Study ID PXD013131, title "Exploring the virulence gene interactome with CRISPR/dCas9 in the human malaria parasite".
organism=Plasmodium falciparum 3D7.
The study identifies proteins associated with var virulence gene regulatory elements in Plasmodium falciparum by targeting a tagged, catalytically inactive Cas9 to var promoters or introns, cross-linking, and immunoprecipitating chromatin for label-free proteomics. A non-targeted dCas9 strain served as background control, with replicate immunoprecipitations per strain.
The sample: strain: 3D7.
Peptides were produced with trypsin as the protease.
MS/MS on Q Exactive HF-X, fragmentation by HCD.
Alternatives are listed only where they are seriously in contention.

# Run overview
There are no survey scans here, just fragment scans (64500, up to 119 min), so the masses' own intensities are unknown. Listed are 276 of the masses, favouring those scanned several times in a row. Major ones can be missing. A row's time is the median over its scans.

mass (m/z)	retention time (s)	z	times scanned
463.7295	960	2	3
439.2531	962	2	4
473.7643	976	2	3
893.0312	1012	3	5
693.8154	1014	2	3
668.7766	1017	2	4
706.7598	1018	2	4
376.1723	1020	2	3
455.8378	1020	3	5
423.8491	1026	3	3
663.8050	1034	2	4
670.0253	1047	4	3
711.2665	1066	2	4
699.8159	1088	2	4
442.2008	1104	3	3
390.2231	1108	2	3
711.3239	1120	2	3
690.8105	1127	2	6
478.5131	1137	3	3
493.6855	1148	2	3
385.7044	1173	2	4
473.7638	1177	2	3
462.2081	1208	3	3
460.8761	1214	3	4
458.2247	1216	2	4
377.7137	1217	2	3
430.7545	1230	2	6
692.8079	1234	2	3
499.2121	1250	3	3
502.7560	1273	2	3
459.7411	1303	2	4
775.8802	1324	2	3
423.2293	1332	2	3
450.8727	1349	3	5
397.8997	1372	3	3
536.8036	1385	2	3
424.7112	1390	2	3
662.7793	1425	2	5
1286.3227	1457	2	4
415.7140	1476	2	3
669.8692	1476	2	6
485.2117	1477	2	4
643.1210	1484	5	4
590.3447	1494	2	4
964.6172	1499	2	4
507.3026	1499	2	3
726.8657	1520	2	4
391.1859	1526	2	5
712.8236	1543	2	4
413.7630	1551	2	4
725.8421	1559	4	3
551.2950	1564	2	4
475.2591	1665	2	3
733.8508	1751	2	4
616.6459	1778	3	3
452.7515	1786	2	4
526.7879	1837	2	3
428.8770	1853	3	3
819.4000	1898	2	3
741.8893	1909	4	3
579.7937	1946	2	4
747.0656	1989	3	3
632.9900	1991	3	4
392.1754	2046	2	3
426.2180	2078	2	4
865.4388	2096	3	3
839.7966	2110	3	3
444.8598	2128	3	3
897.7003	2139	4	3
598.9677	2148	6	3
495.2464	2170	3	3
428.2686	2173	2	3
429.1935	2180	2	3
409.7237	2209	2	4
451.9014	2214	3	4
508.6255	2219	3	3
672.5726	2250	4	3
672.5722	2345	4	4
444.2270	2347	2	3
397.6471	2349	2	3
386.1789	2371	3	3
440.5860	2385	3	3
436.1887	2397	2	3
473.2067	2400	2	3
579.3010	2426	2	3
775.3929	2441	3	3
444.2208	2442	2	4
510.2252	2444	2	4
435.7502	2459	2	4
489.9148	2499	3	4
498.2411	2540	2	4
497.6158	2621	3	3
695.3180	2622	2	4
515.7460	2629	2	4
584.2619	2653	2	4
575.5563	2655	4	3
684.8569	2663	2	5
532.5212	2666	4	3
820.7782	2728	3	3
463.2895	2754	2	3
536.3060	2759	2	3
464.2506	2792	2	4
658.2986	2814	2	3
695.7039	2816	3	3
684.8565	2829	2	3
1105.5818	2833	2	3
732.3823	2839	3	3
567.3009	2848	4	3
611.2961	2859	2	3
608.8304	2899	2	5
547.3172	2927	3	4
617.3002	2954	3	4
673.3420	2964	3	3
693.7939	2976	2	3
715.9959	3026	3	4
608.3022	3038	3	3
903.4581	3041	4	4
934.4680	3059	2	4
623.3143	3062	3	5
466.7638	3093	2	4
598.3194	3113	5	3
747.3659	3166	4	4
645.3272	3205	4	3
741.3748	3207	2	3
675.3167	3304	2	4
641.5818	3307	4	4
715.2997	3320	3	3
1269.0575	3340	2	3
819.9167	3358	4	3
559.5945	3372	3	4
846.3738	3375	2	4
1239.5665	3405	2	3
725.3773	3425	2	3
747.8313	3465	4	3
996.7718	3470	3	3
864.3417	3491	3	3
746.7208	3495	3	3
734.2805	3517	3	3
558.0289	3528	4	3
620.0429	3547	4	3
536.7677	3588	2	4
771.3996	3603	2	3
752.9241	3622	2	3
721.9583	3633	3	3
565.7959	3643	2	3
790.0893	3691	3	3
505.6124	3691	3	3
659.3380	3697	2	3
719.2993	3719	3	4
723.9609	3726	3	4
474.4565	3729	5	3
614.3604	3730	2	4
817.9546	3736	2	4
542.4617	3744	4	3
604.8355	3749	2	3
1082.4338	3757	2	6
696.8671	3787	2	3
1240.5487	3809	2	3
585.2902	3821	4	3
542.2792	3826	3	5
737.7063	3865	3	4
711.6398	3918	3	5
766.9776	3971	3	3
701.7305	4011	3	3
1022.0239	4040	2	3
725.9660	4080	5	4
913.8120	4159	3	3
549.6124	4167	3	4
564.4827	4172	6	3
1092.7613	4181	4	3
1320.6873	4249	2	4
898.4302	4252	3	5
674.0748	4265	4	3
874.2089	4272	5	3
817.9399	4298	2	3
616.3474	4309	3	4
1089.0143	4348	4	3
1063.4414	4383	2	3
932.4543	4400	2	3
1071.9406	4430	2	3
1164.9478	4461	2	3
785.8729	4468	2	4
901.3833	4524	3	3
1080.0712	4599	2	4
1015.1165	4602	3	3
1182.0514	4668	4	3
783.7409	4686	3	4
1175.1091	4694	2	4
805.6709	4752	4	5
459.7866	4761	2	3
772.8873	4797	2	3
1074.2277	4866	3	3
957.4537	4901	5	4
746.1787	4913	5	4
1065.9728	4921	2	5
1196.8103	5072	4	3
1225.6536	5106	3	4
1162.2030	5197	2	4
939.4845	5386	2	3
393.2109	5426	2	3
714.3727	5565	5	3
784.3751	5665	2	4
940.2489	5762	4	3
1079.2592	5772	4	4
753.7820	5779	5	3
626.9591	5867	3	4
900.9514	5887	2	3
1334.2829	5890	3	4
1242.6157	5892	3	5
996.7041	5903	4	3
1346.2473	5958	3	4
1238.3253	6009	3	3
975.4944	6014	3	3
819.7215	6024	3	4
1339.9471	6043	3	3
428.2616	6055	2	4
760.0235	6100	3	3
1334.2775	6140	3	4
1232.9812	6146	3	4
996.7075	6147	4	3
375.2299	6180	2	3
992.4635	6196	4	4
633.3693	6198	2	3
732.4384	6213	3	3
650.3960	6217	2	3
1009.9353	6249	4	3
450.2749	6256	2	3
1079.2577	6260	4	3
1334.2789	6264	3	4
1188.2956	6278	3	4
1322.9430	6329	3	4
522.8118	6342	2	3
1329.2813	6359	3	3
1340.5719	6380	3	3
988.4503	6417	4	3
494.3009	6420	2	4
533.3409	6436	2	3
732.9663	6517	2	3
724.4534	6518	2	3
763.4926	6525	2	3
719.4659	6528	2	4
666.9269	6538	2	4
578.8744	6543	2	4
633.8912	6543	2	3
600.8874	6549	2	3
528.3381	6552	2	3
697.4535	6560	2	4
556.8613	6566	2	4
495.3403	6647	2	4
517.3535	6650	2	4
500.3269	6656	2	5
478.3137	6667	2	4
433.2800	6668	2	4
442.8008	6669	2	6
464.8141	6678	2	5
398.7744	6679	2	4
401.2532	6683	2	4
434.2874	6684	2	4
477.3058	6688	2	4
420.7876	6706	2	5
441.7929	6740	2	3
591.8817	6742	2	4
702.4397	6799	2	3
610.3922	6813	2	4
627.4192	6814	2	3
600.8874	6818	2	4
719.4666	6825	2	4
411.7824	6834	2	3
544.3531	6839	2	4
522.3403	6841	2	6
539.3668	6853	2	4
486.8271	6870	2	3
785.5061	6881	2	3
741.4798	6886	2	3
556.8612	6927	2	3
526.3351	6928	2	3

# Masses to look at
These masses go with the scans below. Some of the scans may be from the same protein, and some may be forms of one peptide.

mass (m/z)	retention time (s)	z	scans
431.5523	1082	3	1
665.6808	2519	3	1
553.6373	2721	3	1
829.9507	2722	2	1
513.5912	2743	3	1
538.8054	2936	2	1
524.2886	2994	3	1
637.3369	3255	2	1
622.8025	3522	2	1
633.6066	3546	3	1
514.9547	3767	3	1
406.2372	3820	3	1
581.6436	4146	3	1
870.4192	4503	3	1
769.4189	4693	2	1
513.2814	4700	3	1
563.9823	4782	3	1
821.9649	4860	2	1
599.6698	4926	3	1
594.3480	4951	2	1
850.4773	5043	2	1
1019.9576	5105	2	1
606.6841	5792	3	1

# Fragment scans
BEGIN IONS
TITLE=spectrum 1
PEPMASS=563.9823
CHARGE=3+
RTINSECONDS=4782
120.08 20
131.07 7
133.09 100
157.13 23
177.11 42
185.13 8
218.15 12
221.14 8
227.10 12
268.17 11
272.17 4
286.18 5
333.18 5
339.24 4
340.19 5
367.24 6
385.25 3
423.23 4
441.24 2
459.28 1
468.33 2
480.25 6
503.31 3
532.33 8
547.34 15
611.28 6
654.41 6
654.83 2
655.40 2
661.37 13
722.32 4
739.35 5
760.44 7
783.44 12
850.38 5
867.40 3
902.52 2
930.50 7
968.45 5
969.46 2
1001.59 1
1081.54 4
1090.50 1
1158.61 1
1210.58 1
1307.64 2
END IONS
Explained peaks:
Imm-F	120.08
y5	661.37
b7	783.44
y4	532.33
b8	930.50
y6	760.44
y2	272.17
y3	385.25
a8	902.52
b4	468.33
b10	1158.61
Candidate: RVLVADEFVEFLPR
Chance of being right: 99%
Source protein: Endoplasmin, putative (PF3D7_1222300, Q8I0V4)
Another precursor seems to contribute: ALTVPELTQQMFDAK, 3+, precursor 564.63. Ions: b2 185.13, y2 218.15, b3 286.18, y3 333.18, y4 480.25, y5 611.28, y6 739.35, y8 968.45, y9 1081.54, y10 1210.58

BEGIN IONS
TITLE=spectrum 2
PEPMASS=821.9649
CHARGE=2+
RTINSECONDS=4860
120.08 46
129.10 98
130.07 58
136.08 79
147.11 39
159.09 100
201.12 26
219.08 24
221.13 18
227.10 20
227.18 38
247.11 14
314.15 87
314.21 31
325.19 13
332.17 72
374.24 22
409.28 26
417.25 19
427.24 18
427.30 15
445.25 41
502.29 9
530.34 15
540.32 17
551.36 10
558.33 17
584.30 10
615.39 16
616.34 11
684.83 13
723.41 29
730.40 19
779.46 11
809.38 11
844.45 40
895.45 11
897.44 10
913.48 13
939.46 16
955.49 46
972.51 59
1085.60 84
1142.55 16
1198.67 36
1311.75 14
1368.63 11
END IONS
Explained peaks:
y1-18	129.10
b3-18	314.15
y9	1085.60
b3	332.17
y8	972.51
y8-17	955.49
b4	445.25
y7	844.45
y1	147.11
internal-IL	227.18
y10	1198.67
internal-SIL	314.21
internal-SI	201.12
b2	219.08
y3	374.24
a4	417.25
y6	730.40
b4-18	427.24
b5-18	540.32
b5	558.33
y5	615.39
a5	530.34
y11	1311.75
y4	502.29
Candidate: MSILLIQNDLQNIK
Chance of being right: 99%
Source protein: Phosphoinositide-binding protein, putative (PF3D7_0720700, Q8IBP4)

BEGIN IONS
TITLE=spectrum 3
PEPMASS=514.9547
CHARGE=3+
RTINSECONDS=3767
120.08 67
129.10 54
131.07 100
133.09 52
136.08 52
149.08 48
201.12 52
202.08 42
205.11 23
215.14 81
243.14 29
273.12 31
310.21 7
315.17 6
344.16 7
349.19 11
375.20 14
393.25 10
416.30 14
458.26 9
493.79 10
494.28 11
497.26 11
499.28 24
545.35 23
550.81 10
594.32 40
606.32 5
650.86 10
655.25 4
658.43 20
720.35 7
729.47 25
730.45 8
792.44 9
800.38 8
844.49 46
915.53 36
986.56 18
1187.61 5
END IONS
Explained peaks:
a2	215.14
y7	844.49
y11(2+)	594.32
y8	915.53
internal-SNA	273.12
b2	243.14
y6	729.47
y4	545.35
y5	658.43
y9	986.56
y3	416.30
y9(2+)+i	494.28
y9(2+)	493.79
y12(2+)	650.86
y10(2+)	550.81
y8(2+)	458.26
internal-SNAA	344.16
Candidate: ELISNAADALEKIR
Chance of being right: 99%
Source protein: Endoplasmin, putative (PF3D7_1222300, Q8I0V4)

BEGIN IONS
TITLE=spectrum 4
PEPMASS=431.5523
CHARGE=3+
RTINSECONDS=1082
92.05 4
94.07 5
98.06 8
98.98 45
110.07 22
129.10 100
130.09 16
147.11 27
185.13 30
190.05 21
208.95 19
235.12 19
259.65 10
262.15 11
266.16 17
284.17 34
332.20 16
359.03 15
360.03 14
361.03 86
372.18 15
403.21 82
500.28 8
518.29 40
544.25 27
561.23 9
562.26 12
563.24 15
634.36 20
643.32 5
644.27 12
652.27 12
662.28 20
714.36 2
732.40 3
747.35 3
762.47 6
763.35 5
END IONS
Explained peaks:
y1-18	129.10
y4	518.29
y2	284.17
y1	147.11
Imm-H	110.07
b1	190.05
b5	662.28
y2-18	266.16
y1-17	130.09
internal-PHH	372.18
b5-18	644.27
y4(2+)	259.65
b4	561.23
y4-18	500.28
Candidate: [Acetyl]-M[Oxidation]DKQTLPHHK
Chance of being right: 90%
Source protein: 40S ribosomal protein S10, putative (PF3D7_0719700, Q8IBQ5)

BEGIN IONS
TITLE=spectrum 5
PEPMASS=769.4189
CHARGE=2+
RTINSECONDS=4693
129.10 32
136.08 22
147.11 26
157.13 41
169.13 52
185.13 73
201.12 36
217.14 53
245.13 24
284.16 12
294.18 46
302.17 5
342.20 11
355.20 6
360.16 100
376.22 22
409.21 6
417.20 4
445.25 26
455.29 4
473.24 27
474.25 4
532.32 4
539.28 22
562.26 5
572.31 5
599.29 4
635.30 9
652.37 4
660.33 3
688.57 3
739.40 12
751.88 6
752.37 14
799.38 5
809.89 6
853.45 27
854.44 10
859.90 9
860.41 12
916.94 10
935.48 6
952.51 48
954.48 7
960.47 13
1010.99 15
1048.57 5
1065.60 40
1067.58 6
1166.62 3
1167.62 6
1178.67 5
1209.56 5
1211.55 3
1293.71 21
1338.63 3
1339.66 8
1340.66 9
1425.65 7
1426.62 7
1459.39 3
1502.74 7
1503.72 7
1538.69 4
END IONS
Explained peaks:
b3	360.16
a2	217.14
y8	952.51
y9	1065.60
internal-SL	201.12
y1-18	129.10
b4	473.24
y7	853.45
y1	147.11
a4	445.25
b2	245.13
y3	376.22
y4	539.28
Imm-Y	136.08
y11	1293.71
y6	739.40
internal-DII	342.20
y8-17	935.48
y10	1178.67
y9-17	1048.57
y5	652.37
Candidate: LMDIIVNSLYTQK
Chance of being right: 99%
Source protein: Endoplasmin, putative (PF3D7_1222300, Q8I0V4)
Another precursor seems to contribute: IAVTSLTDYGDVIRYPEDFK, 3+, precursor 768.06. Ions: b2 185.13, y2 294.18, y3 409.21, y5 635.30, y7 954.48, y9 1166.62

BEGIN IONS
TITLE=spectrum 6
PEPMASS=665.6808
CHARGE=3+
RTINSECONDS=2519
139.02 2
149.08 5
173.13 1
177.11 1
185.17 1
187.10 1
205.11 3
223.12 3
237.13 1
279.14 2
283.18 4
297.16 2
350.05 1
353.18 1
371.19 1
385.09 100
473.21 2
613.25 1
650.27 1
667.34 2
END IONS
Explained peaks:
b12(2+)	667.34
a2	173.13
Candidate: SIQKGEISFELTEEEKK
Chance of being right: 60%
Source protein: Endoplasmin, putative (PF3D7_1222300, Q8I0V4), if the peptide is right

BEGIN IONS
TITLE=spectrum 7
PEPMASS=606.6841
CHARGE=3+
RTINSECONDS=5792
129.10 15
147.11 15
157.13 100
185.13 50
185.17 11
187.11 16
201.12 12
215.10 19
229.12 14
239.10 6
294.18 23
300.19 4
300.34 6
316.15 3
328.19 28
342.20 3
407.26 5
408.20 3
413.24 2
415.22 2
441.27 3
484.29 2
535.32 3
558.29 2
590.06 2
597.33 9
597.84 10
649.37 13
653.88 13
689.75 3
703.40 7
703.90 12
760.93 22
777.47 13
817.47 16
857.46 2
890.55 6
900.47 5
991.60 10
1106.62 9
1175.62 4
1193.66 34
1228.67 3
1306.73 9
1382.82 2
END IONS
Explained peaks:
a2	157.13
b2	185.13
y10	1193.66
internal-IDV	328.19
y2	294.18
y13(2+)	760.93
internal-DV	215.10
internal-DV-28	187.11
y14(2+)	817.47
y1	147.11
y1-18	129.10
internal-ID	229.12
y6	777.47
y11(2+)	653.88
y5	649.37
y12(2+)+i	703.90
internal-IS	201.12
y8	991.60
y9	1106.62
y10(2+)	597.33
y11	1306.73
y12(2+)	703.40
y7	890.55
y3	407.26
internal-VIS	300.19
internal-LID	342.20
y4	535.32
internal-LIDV	441.27
internal-ISD	316.15
b4	413.24
internal-DVIS	415.22
internal-LKNQ	484.29
Candidate: ALIDVISDTLKNQIFK
Chance of being right: 99%
Source protein: Endoplasmin, putative (PF3D7_1222300, Q8I0V4)

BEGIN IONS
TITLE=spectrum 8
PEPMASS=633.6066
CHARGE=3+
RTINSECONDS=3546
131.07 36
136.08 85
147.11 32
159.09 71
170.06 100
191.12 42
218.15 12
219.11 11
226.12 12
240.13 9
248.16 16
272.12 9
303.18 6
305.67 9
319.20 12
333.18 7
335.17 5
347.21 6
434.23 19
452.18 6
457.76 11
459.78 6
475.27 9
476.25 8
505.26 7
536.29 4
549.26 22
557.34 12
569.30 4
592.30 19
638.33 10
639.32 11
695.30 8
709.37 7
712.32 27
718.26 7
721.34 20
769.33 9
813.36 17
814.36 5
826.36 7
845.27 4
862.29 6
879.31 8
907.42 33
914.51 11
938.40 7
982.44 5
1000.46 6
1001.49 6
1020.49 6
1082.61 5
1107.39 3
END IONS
Explained peaks:
Imm-Y	136.08
Imm-W	159.09
y8	907.42
y1	147.11
y12-17(2+)	712.32
y7	721.34
y6	592.30
y2	218.15
y13-18(2+)	769.33
b7	879.31
y3	333.18
y5	505.26
y9	1020.49
b7-17	862.29
Candidate: NNDDEQYIWESTADAK
Chance of being right: 98%
Source protein: Endoplasmin, putative (PF3D7_1222300, Q8I0V4)

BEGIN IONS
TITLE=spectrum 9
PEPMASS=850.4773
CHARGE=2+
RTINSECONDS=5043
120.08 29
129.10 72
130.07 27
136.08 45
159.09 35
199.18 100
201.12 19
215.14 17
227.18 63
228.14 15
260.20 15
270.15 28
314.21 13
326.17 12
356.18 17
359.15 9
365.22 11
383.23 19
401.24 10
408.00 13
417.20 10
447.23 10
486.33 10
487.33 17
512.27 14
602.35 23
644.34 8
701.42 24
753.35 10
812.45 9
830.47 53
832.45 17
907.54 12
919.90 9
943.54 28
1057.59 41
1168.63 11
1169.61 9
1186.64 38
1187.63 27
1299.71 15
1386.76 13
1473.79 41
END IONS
Explained peaks:
a2	199.18
y1-18	129.10
b2	227.18
y7	830.47
y13	1473.79
y9	1057.59
y10	1186.64
y8	943.54
y6	701.42
y5	602.35
internal-LS	201.12
b4-18	383.23
y4	487.33
y2	260.20
internal-NI	228.14
y11	1299.71
b3	314.21
y12	1386.76
y10-18	1168.63
b4	401.24
y7-18	812.45
y10-17	1169.61
Candidate: LLSSLENIEVDNILK
Chance of being right: 99%
Source protein: Aspartate aminotransferase (PF3D7_0204500, O96142)

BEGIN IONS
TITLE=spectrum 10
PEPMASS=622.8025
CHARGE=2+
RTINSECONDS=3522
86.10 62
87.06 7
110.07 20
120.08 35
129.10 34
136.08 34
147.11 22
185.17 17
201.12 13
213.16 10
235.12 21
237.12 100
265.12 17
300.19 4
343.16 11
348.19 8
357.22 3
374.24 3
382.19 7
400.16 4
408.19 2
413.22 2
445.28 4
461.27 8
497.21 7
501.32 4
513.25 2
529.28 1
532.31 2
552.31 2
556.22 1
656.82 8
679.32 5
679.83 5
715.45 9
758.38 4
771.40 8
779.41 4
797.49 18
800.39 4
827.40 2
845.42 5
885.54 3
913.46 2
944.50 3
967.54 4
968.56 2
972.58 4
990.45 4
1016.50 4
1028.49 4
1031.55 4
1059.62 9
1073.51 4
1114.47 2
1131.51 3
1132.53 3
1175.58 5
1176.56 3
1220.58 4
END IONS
Explained peaks:
Imm-L/I	86.10
Imm-F	120.08
Imm-Y	136.08
y1-18	129.10
y1	147.11
a2	201.12
b3	343.16
y6	771.40
y4	461.27
y3	348.19
Imm-N	87.06
y8	1016.50
y9	1131.51
y9-17	1114.47
internal-NMFY	556.22
Candidate: LDNMFYINSK
Chance of being right: 99%
Source protein: aspartate carbamoyltransferase (PF3D7_1344800, A0A5K1K910)

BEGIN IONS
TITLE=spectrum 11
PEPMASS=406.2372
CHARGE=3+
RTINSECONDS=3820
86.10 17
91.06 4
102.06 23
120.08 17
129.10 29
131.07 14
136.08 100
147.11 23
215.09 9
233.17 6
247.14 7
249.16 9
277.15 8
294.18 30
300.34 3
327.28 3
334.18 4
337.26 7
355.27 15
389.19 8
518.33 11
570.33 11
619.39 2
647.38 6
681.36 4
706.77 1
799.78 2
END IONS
Explained peaks:
Imm-Y	136.08
y2	294.18
y1-18	129.10
y1	147.11
Imm-E	102.06
Imm-F	120.08
Imm-L/I	86.10
b3	355.27
b4	518.33
y4	570.33
y2-17	277.15
b3-18	337.26
b5	647.38
y5-18	681.36
a3	327.28
a5	619.39
Candidate: KLIYEYLFK
Chance of being right: 99%
Source protein: 40S ribosomal protein S10, putative (PF3D7_0719700, Q8IBQ5)

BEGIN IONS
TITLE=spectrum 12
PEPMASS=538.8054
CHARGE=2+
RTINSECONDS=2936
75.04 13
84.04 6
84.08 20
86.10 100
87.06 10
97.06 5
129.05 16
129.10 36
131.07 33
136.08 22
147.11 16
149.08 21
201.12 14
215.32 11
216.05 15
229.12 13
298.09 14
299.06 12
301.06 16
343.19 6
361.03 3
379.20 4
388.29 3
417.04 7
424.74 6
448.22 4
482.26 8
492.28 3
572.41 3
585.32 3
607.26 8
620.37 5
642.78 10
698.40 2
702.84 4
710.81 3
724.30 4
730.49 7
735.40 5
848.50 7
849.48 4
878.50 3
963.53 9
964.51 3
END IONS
Explained peaks:
Imm-L/I	86.10
y1-18	129.10
Imm-K-17	84.08
y1	147.11
a2	201.12
b2	229.12
y8	963.53
y8(2+)	482.26
y7	848.50
y7(2+)	424.74
y6	735.40
y5	620.37
y3	379.20
y4	492.28
b5	585.32
b6	698.40
Candidate: IDLDKIMTK
Chance of being right: 99%
Source protein: aspartate carbamoyltransferase (PF3D7_1344800, A0A5K1K910)

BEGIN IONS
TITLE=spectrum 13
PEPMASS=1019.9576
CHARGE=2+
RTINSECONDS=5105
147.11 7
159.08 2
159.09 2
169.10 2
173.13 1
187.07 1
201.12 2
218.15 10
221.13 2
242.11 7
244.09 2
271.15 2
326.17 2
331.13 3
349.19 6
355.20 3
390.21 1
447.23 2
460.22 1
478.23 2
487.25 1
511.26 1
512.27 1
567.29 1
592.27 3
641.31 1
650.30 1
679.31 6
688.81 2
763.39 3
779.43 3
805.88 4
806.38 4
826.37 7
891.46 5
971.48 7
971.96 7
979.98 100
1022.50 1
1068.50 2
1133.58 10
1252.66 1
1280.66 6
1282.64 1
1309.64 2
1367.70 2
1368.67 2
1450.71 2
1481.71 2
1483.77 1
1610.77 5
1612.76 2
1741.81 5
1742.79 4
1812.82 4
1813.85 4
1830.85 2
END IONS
Explained peaks: nothing assigned
Candidate: none found

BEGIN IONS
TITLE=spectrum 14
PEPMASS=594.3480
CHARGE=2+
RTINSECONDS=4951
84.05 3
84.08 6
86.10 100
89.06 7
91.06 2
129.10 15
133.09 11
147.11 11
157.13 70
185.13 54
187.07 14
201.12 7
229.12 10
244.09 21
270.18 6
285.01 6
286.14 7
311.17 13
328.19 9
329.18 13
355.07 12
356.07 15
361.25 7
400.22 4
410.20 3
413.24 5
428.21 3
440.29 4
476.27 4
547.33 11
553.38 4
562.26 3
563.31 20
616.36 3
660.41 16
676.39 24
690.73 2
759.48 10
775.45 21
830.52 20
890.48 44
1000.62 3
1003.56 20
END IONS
Compared with scan 7, this peptide measures about 630.35 Da lighter. Recurring here: scan 7's b2, b4 and y1. Shifted by that mass: scan 7's y8 to 361.25 (y3 here), y9 to 476.27 (y4 here), y10 to 563.31 (y5 here), y11 to 676.39 (y6 here).
Explained peaks:
Imm-L/I	86.10
a2	157.13
b2	185.13
y8	890.48
y6	676.39
y7	775.45
y9	1003.56
y5	563.31
y1-18	129.10
y1	147.11
internal-ID	229.12
internal-IDV	328.19
y3	361.25
internal-IS	201.12
Imm-K-17	84.08
b4	413.24
y4	476.27
Candidate: ALIDVISDTLK
Chance of being right: 99%
Source protein: Endoplasmin, putative (PF3D7_1222300, Q8I0V4)

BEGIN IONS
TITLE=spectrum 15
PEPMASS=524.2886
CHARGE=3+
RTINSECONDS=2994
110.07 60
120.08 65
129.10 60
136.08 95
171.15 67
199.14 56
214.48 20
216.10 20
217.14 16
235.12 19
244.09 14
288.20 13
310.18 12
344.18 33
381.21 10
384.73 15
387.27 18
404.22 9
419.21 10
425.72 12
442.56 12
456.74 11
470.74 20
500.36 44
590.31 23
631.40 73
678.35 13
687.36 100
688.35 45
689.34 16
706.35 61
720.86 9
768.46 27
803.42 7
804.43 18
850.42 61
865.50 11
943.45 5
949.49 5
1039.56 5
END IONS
Explained peaks:
y5	631.40
Imm-F	120.08
b6	706.35
Imm-H	110.07
b6-18	688.35
y4	500.36
y6	768.46
b8(2+)	470.74
y3	387.27
b6-17	689.34
y6(2+)	384.73
y2	288.20
a6	678.35
y7	865.50
b3	419.21
b7	803.42
y9	1039.56
Candidate: RDFISSPHMIVIR
Chance of being right: 99%
Source protein: protein-synthesizing GTPase (PF3D7_1410600, Q8ILY9)

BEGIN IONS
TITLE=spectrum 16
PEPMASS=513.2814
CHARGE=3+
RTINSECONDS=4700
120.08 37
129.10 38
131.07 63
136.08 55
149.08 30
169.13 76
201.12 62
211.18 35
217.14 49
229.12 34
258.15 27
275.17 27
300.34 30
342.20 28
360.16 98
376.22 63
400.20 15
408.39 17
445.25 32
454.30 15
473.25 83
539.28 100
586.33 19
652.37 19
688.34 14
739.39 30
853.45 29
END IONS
The same neutral mass as scan 5, in a different charge state and at about the same time. Recurring here: scan 5's b3, b4, y3, y4, y5, y6 and y7.
Explained peaks:
y4	539.28
b3	360.16
b4	473.25
y3	376.22
internal-SL	201.12
Imm-Y	136.08
a2	217.14
y1-18	129.10
internal-DI	229.12
a4	445.25
y6	739.39
y7	853.45
internal-DII	342.20
y2	275.17
y2-17	258.15
b5	586.33
y5	652.37
Candidate: LMDIIVNSLYTQK
Chance of being right: 99%
Source protein: Endoplasmin, putative (PF3D7_1222300, Q8I0V4)

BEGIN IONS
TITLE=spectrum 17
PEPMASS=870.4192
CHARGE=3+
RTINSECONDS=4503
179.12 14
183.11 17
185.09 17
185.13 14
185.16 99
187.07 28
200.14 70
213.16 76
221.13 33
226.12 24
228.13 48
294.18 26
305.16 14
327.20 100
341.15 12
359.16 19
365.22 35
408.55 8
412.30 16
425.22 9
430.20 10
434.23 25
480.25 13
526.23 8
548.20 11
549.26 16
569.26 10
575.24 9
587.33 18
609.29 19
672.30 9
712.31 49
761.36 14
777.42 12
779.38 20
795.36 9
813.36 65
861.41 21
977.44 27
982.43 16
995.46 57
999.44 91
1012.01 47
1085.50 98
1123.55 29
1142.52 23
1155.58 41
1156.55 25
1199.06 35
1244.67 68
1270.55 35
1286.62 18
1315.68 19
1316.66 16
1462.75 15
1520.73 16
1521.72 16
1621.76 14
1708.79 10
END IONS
Explained peaks:
b3	327.20
a2	185.16
y19(2+)	1085.50
b2	213.16
y9	995.46
y21(2+)	1199.06
y3	365.22
y10	1123.55
y17(2+)	977.44
y2	294.18
y5	609.29
y11	1286.62
y3(2+)	183.11
y13	1520.73
y14	1621.76
y4	480.25
y15	1708.79
Candidate: VLNITDMNSTSFYKGETVEDAFK
Chance of being right: 99%
Source protein: aspartate carbamoyltransferase (PF3D7_1344800, A0A5K1K910)

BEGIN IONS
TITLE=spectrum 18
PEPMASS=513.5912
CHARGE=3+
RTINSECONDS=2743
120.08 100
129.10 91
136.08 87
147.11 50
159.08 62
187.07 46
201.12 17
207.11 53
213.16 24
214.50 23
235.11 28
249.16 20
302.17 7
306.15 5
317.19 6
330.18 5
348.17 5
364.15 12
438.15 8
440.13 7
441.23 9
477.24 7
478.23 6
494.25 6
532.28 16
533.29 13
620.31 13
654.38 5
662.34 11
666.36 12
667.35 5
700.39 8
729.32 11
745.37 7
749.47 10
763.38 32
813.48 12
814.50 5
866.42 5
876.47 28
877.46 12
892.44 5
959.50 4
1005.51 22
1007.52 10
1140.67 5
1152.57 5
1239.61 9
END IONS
Explained peaks:
Imm-F	120.08
y1-18	129.10
a2	159.08
internal-SF-28	207.11
y1	147.11
b2	187.07
y6	763.38
internal-SF	235.11
y7	876.47
y8	1005.51
internal-IS	201.12
y10(2+)	620.31
y4	533.29
internal-SFE	364.15
y5	662.34
y10	1239.61
y6-18	745.37
y8-18(2+)	494.25
y9	1152.57
Candidate: GEISFELTEEEKK
Chance of being right: 99%
Source protein: Endoplasmin, putative (PF3D7_1222300, Q8I0V4)

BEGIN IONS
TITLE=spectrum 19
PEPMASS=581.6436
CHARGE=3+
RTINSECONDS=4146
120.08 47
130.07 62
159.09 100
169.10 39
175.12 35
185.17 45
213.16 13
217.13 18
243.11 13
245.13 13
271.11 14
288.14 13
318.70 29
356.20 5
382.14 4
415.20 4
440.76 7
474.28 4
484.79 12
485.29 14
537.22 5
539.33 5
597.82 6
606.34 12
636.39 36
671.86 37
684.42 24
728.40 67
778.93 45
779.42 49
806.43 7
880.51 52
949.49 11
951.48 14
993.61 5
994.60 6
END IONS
Explained peaks:
Imm-W	159.09
y11(2+)	728.40
y12(2+)+i	779.42
y12(2+)	778.93
y10(2+)	671.86
y1	175.12
y5	684.42
y7(2+)+i	485.29
b2	288.14
y9(2+)	606.34
y7(2+)	484.79
y9-17(2+)	597.82
y3	474.28
Candidate: WTLMNEQRPIWLR
Chance of being right: 99%
Source protein: Endoplasmin, putative (PF3D7_1222300, Q8I0V4)

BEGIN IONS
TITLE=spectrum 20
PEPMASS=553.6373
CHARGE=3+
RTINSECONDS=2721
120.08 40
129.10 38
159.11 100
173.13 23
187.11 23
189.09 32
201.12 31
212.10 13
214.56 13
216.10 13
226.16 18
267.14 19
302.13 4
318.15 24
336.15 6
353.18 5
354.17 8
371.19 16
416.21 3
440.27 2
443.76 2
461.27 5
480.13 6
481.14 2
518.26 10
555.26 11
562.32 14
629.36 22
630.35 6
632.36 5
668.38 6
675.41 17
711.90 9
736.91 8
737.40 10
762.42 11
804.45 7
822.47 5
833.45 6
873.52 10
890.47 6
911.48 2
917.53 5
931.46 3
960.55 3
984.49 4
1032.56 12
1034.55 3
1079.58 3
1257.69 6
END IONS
Explained peaks:
a2	159.11
y1-18	129.10
b2	187.11
y11(2+)	629.36
y6	675.41
y5	562.32
y9	1032.56
y13(2+)	736.91
y7	804.45
y11	1257.69
y4	461.27
y8	917.53
b9	984.49
b10-18	1079.58
internal-LTNS	416.21
Candidate: SVTNPKDLELTNSIK
Chance of being right: 99%
Source protein: Endoplasmin, putative (PF3D7_1222300, Q8I0V4)

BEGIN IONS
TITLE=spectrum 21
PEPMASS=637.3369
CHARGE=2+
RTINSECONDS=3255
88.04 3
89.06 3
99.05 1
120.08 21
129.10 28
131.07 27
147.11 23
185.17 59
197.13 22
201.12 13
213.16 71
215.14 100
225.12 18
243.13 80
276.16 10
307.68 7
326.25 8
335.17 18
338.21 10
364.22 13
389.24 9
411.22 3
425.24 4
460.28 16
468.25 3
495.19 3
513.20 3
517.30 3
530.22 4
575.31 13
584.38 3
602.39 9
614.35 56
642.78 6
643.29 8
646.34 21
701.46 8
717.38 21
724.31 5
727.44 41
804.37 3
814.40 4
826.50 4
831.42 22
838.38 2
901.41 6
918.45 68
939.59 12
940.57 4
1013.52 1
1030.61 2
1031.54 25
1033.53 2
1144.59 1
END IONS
Against scan 3, the neutral mass is about 269.18 Da lighter. Shared peaks include that scan's b2. Moved by the same mass: scan 3's y3 to 147.11 (y1 here), y4 to 276.16 (y2 here), y5 to 389.24 (y3 here), y6 to 460.28 (y4 here), y7 to 575.31 (y5 here).
Explained peaks:
a2	215.14
b2	243.13
y9	918.45
y1-18	129.10
y10	1031.54
y1	147.11
y8	831.42
y6	646.34
y7	717.38
b2-18	225.12
y4	460.28
y5	575.31
internal-IS	201.12
b3-18	338.21
y2	276.16
y3	389.24
b4-18	425.24
b8	814.40
Imm-D	88.04
y10-18	1013.52
Candidate: ELISNAADALEK
Chance of being right: 99%
Source protein: Endoplasmin, putative (PF3D7_1222300, Q8I0V4)

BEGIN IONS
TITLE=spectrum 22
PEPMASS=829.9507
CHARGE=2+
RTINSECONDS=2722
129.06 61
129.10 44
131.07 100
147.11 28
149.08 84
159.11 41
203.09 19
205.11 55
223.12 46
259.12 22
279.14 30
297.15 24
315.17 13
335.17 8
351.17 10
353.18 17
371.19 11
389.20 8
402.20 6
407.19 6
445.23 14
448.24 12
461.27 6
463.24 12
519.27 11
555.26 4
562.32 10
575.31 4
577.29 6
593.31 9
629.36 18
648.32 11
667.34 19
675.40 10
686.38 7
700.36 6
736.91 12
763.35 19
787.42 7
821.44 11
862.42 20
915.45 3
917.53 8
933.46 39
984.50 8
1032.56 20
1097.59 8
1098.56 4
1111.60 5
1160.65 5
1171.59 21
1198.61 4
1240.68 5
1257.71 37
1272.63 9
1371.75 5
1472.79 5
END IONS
Same neutral mass as scan 20, in a different charge state and at about the same time. Recurring here: scan 20's y4, y5, y6, y8, y9, y11, y11(2+) and y13(2+).
Explained peaks:
y1-18	129.10
a2	159.11
y11	1257.71
y1	147.11
internal-VTN-18	297.15
y9	1032.56
y11(2+)	629.36
internal-VTN	315.17
y13(2+)	736.91
b12-17(2+)	648.32
precursor-17(2+)	821.44
y6	675.40
y5	562.32
y8	917.53
b10	1097.59
b9	984.50
y12(2+)	686.38
y7-17	787.42
y4	461.27
b4	402.20
b13(2+)	700.36
y10	1160.65
y13	1472.79
y11-17	1240.68
y12	1371.75
Candidate: SVTNPKDLELTNSIK
Chance of being right: 99%
Source protein: Endoplasmin, putative (PF3D7_1222300, Q8I0V4)

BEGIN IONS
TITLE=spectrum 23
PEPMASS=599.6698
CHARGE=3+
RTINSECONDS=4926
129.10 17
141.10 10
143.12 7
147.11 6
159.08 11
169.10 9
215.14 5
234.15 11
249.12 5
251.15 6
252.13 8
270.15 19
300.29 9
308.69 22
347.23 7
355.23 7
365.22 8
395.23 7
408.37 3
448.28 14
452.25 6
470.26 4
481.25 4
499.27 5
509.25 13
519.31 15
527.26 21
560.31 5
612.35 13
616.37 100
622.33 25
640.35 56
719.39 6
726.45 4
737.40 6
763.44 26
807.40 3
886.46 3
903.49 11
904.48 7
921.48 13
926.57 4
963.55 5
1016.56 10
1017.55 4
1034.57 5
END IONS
Explained peaks:
y6	616.37
b5	640.35
y7	763.44
b5-18	622.33
y6(2+)	308.69
b4	527.26
internal-PAT	270.15
y1-18	129.10
y5	519.31
y4	448.28
a5	612.35
b8	921.48
b4-18	509.25
y2	234.15
b9-18	1016.56
internal-PA-28	141.10
internal-PA	169.10
internal-PAT-18	252.13
y3	347.23
internal-LPPS	395.23
internal-LH	251.15
y1	147.11
b6	737.40
b6-18	719.39
internal-TL	215.14
a4	499.27
y9	963.55
b9	1034.57
a2	249.12
internal-PATLS	470.26
Candidate: EFLHLPPSIFPATLSK
Chance of being right: 99%
Source protein: 40S ribosomal protein S10, putative (PF3D7_0719700, Q8IBQ5)

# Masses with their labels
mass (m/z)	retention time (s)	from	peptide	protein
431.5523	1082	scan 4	[Acetyl]-M[Oxidation]DKQTLPHHK	40S ribosomal protein S10, putative (Q8IBQ5)
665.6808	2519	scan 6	SIQKGEISFELTEEEKK (uncertain)	Endoplasmin, putative (Q8I0V4), if the peptide is right
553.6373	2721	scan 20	SVTNPKDLELTNSIK	Endoplasmin, putative (Q8I0V4)
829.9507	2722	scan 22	SVTNPKDLELTNSIK	Endoplasmin, putative (Q8I0V4)
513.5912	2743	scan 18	GEISFELTEEEKK	Endoplasmin, putative (Q8I0V4)
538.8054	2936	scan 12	IDLDKIMTK	aspartate carbamoyltransferase (A0A5K1K910)
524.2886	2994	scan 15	RDFISSPHMIVIR	protein-synthesizing GTPase (Q8ILY9)
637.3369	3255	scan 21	ELISNAADALEK	Endoplasmin, putative (Q8I0V4)
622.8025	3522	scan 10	LDNMFYINSK	aspartate carbamoyltransferase (A0A5K1K910)
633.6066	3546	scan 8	NNDDEQYIWESTADAK	Endoplasmin, putative (Q8I0V4)
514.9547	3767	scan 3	ELISNAADALEKIR	Endoplasmin, putative (Q8I0V4)
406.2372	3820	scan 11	KLIYEYLFK	40S ribosomal protein S10, putative (Q8IBQ5)
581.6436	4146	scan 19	WTLMNEQRPIWLR	Endoplasmin, putative (Q8I0V4)
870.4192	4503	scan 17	VLNITDMNSTSFYKGETVEDAFK	aspartate carbamoyltransferase (A0A5K1K910)
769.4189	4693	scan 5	LMDIIVNSLYTQK	Endoplasmin, putative (Q8I0V4)
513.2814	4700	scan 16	LMDIIVNSLYTQK	Endoplasmin, putative (Q8I0V4)
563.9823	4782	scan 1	RVLVADEFVEFLPR	Endoplasmin, putative (Q8I0V4)
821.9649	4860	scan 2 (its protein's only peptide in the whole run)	MSILLIQNDLQNIK	Phosphoinositide-binding protein, putative (Q8IBP4) (rests on one peptide)
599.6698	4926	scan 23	EFLHLPPSIFPATLSK	40S ribosomal protein S10, putative (Q8IBQ5)
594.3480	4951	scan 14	ALIDVISDTLK	Endoplasmin, putative (Q8I0V4)
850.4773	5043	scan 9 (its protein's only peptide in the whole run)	LLSSLENIEVDNILK	Aspartate aminotransferase (O96142) (rests on one peptide)
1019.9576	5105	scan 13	unlabelled	-
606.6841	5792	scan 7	ALIDVISDTLKNQIFK	Endoplasmin, putative (Q8I0V4)

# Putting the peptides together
- Scans 1, 3, 5, 7, 8, 14, 16, 18, 19, 20, 21 and 22: 10 peptides of Endoplasmin, putative (PF3D7_1222300, Q8I0V4). These scans cover residues 84-96, 102-115, 210-225, 326-338, 406-419, 615-627, 638-653 and 717-731 of its 821 residues. Scan 6 may belong here too.
- Scans 4, 11 and 23: 3 peptides of 40S ribosomal protein S10, putative (PF3D7_0719700, Q8IBQ5). These scans cover residues 1-10, 20-28 and 89-104 of its 137 residues.
- Scans 10, 12 and 17: 3 peptides of aspartate carbamoyltransferase (PF3D7_1344800, A0A5K1K910). These scans cover residues 34-43, 46-54 and 125-147 of its 375 residues.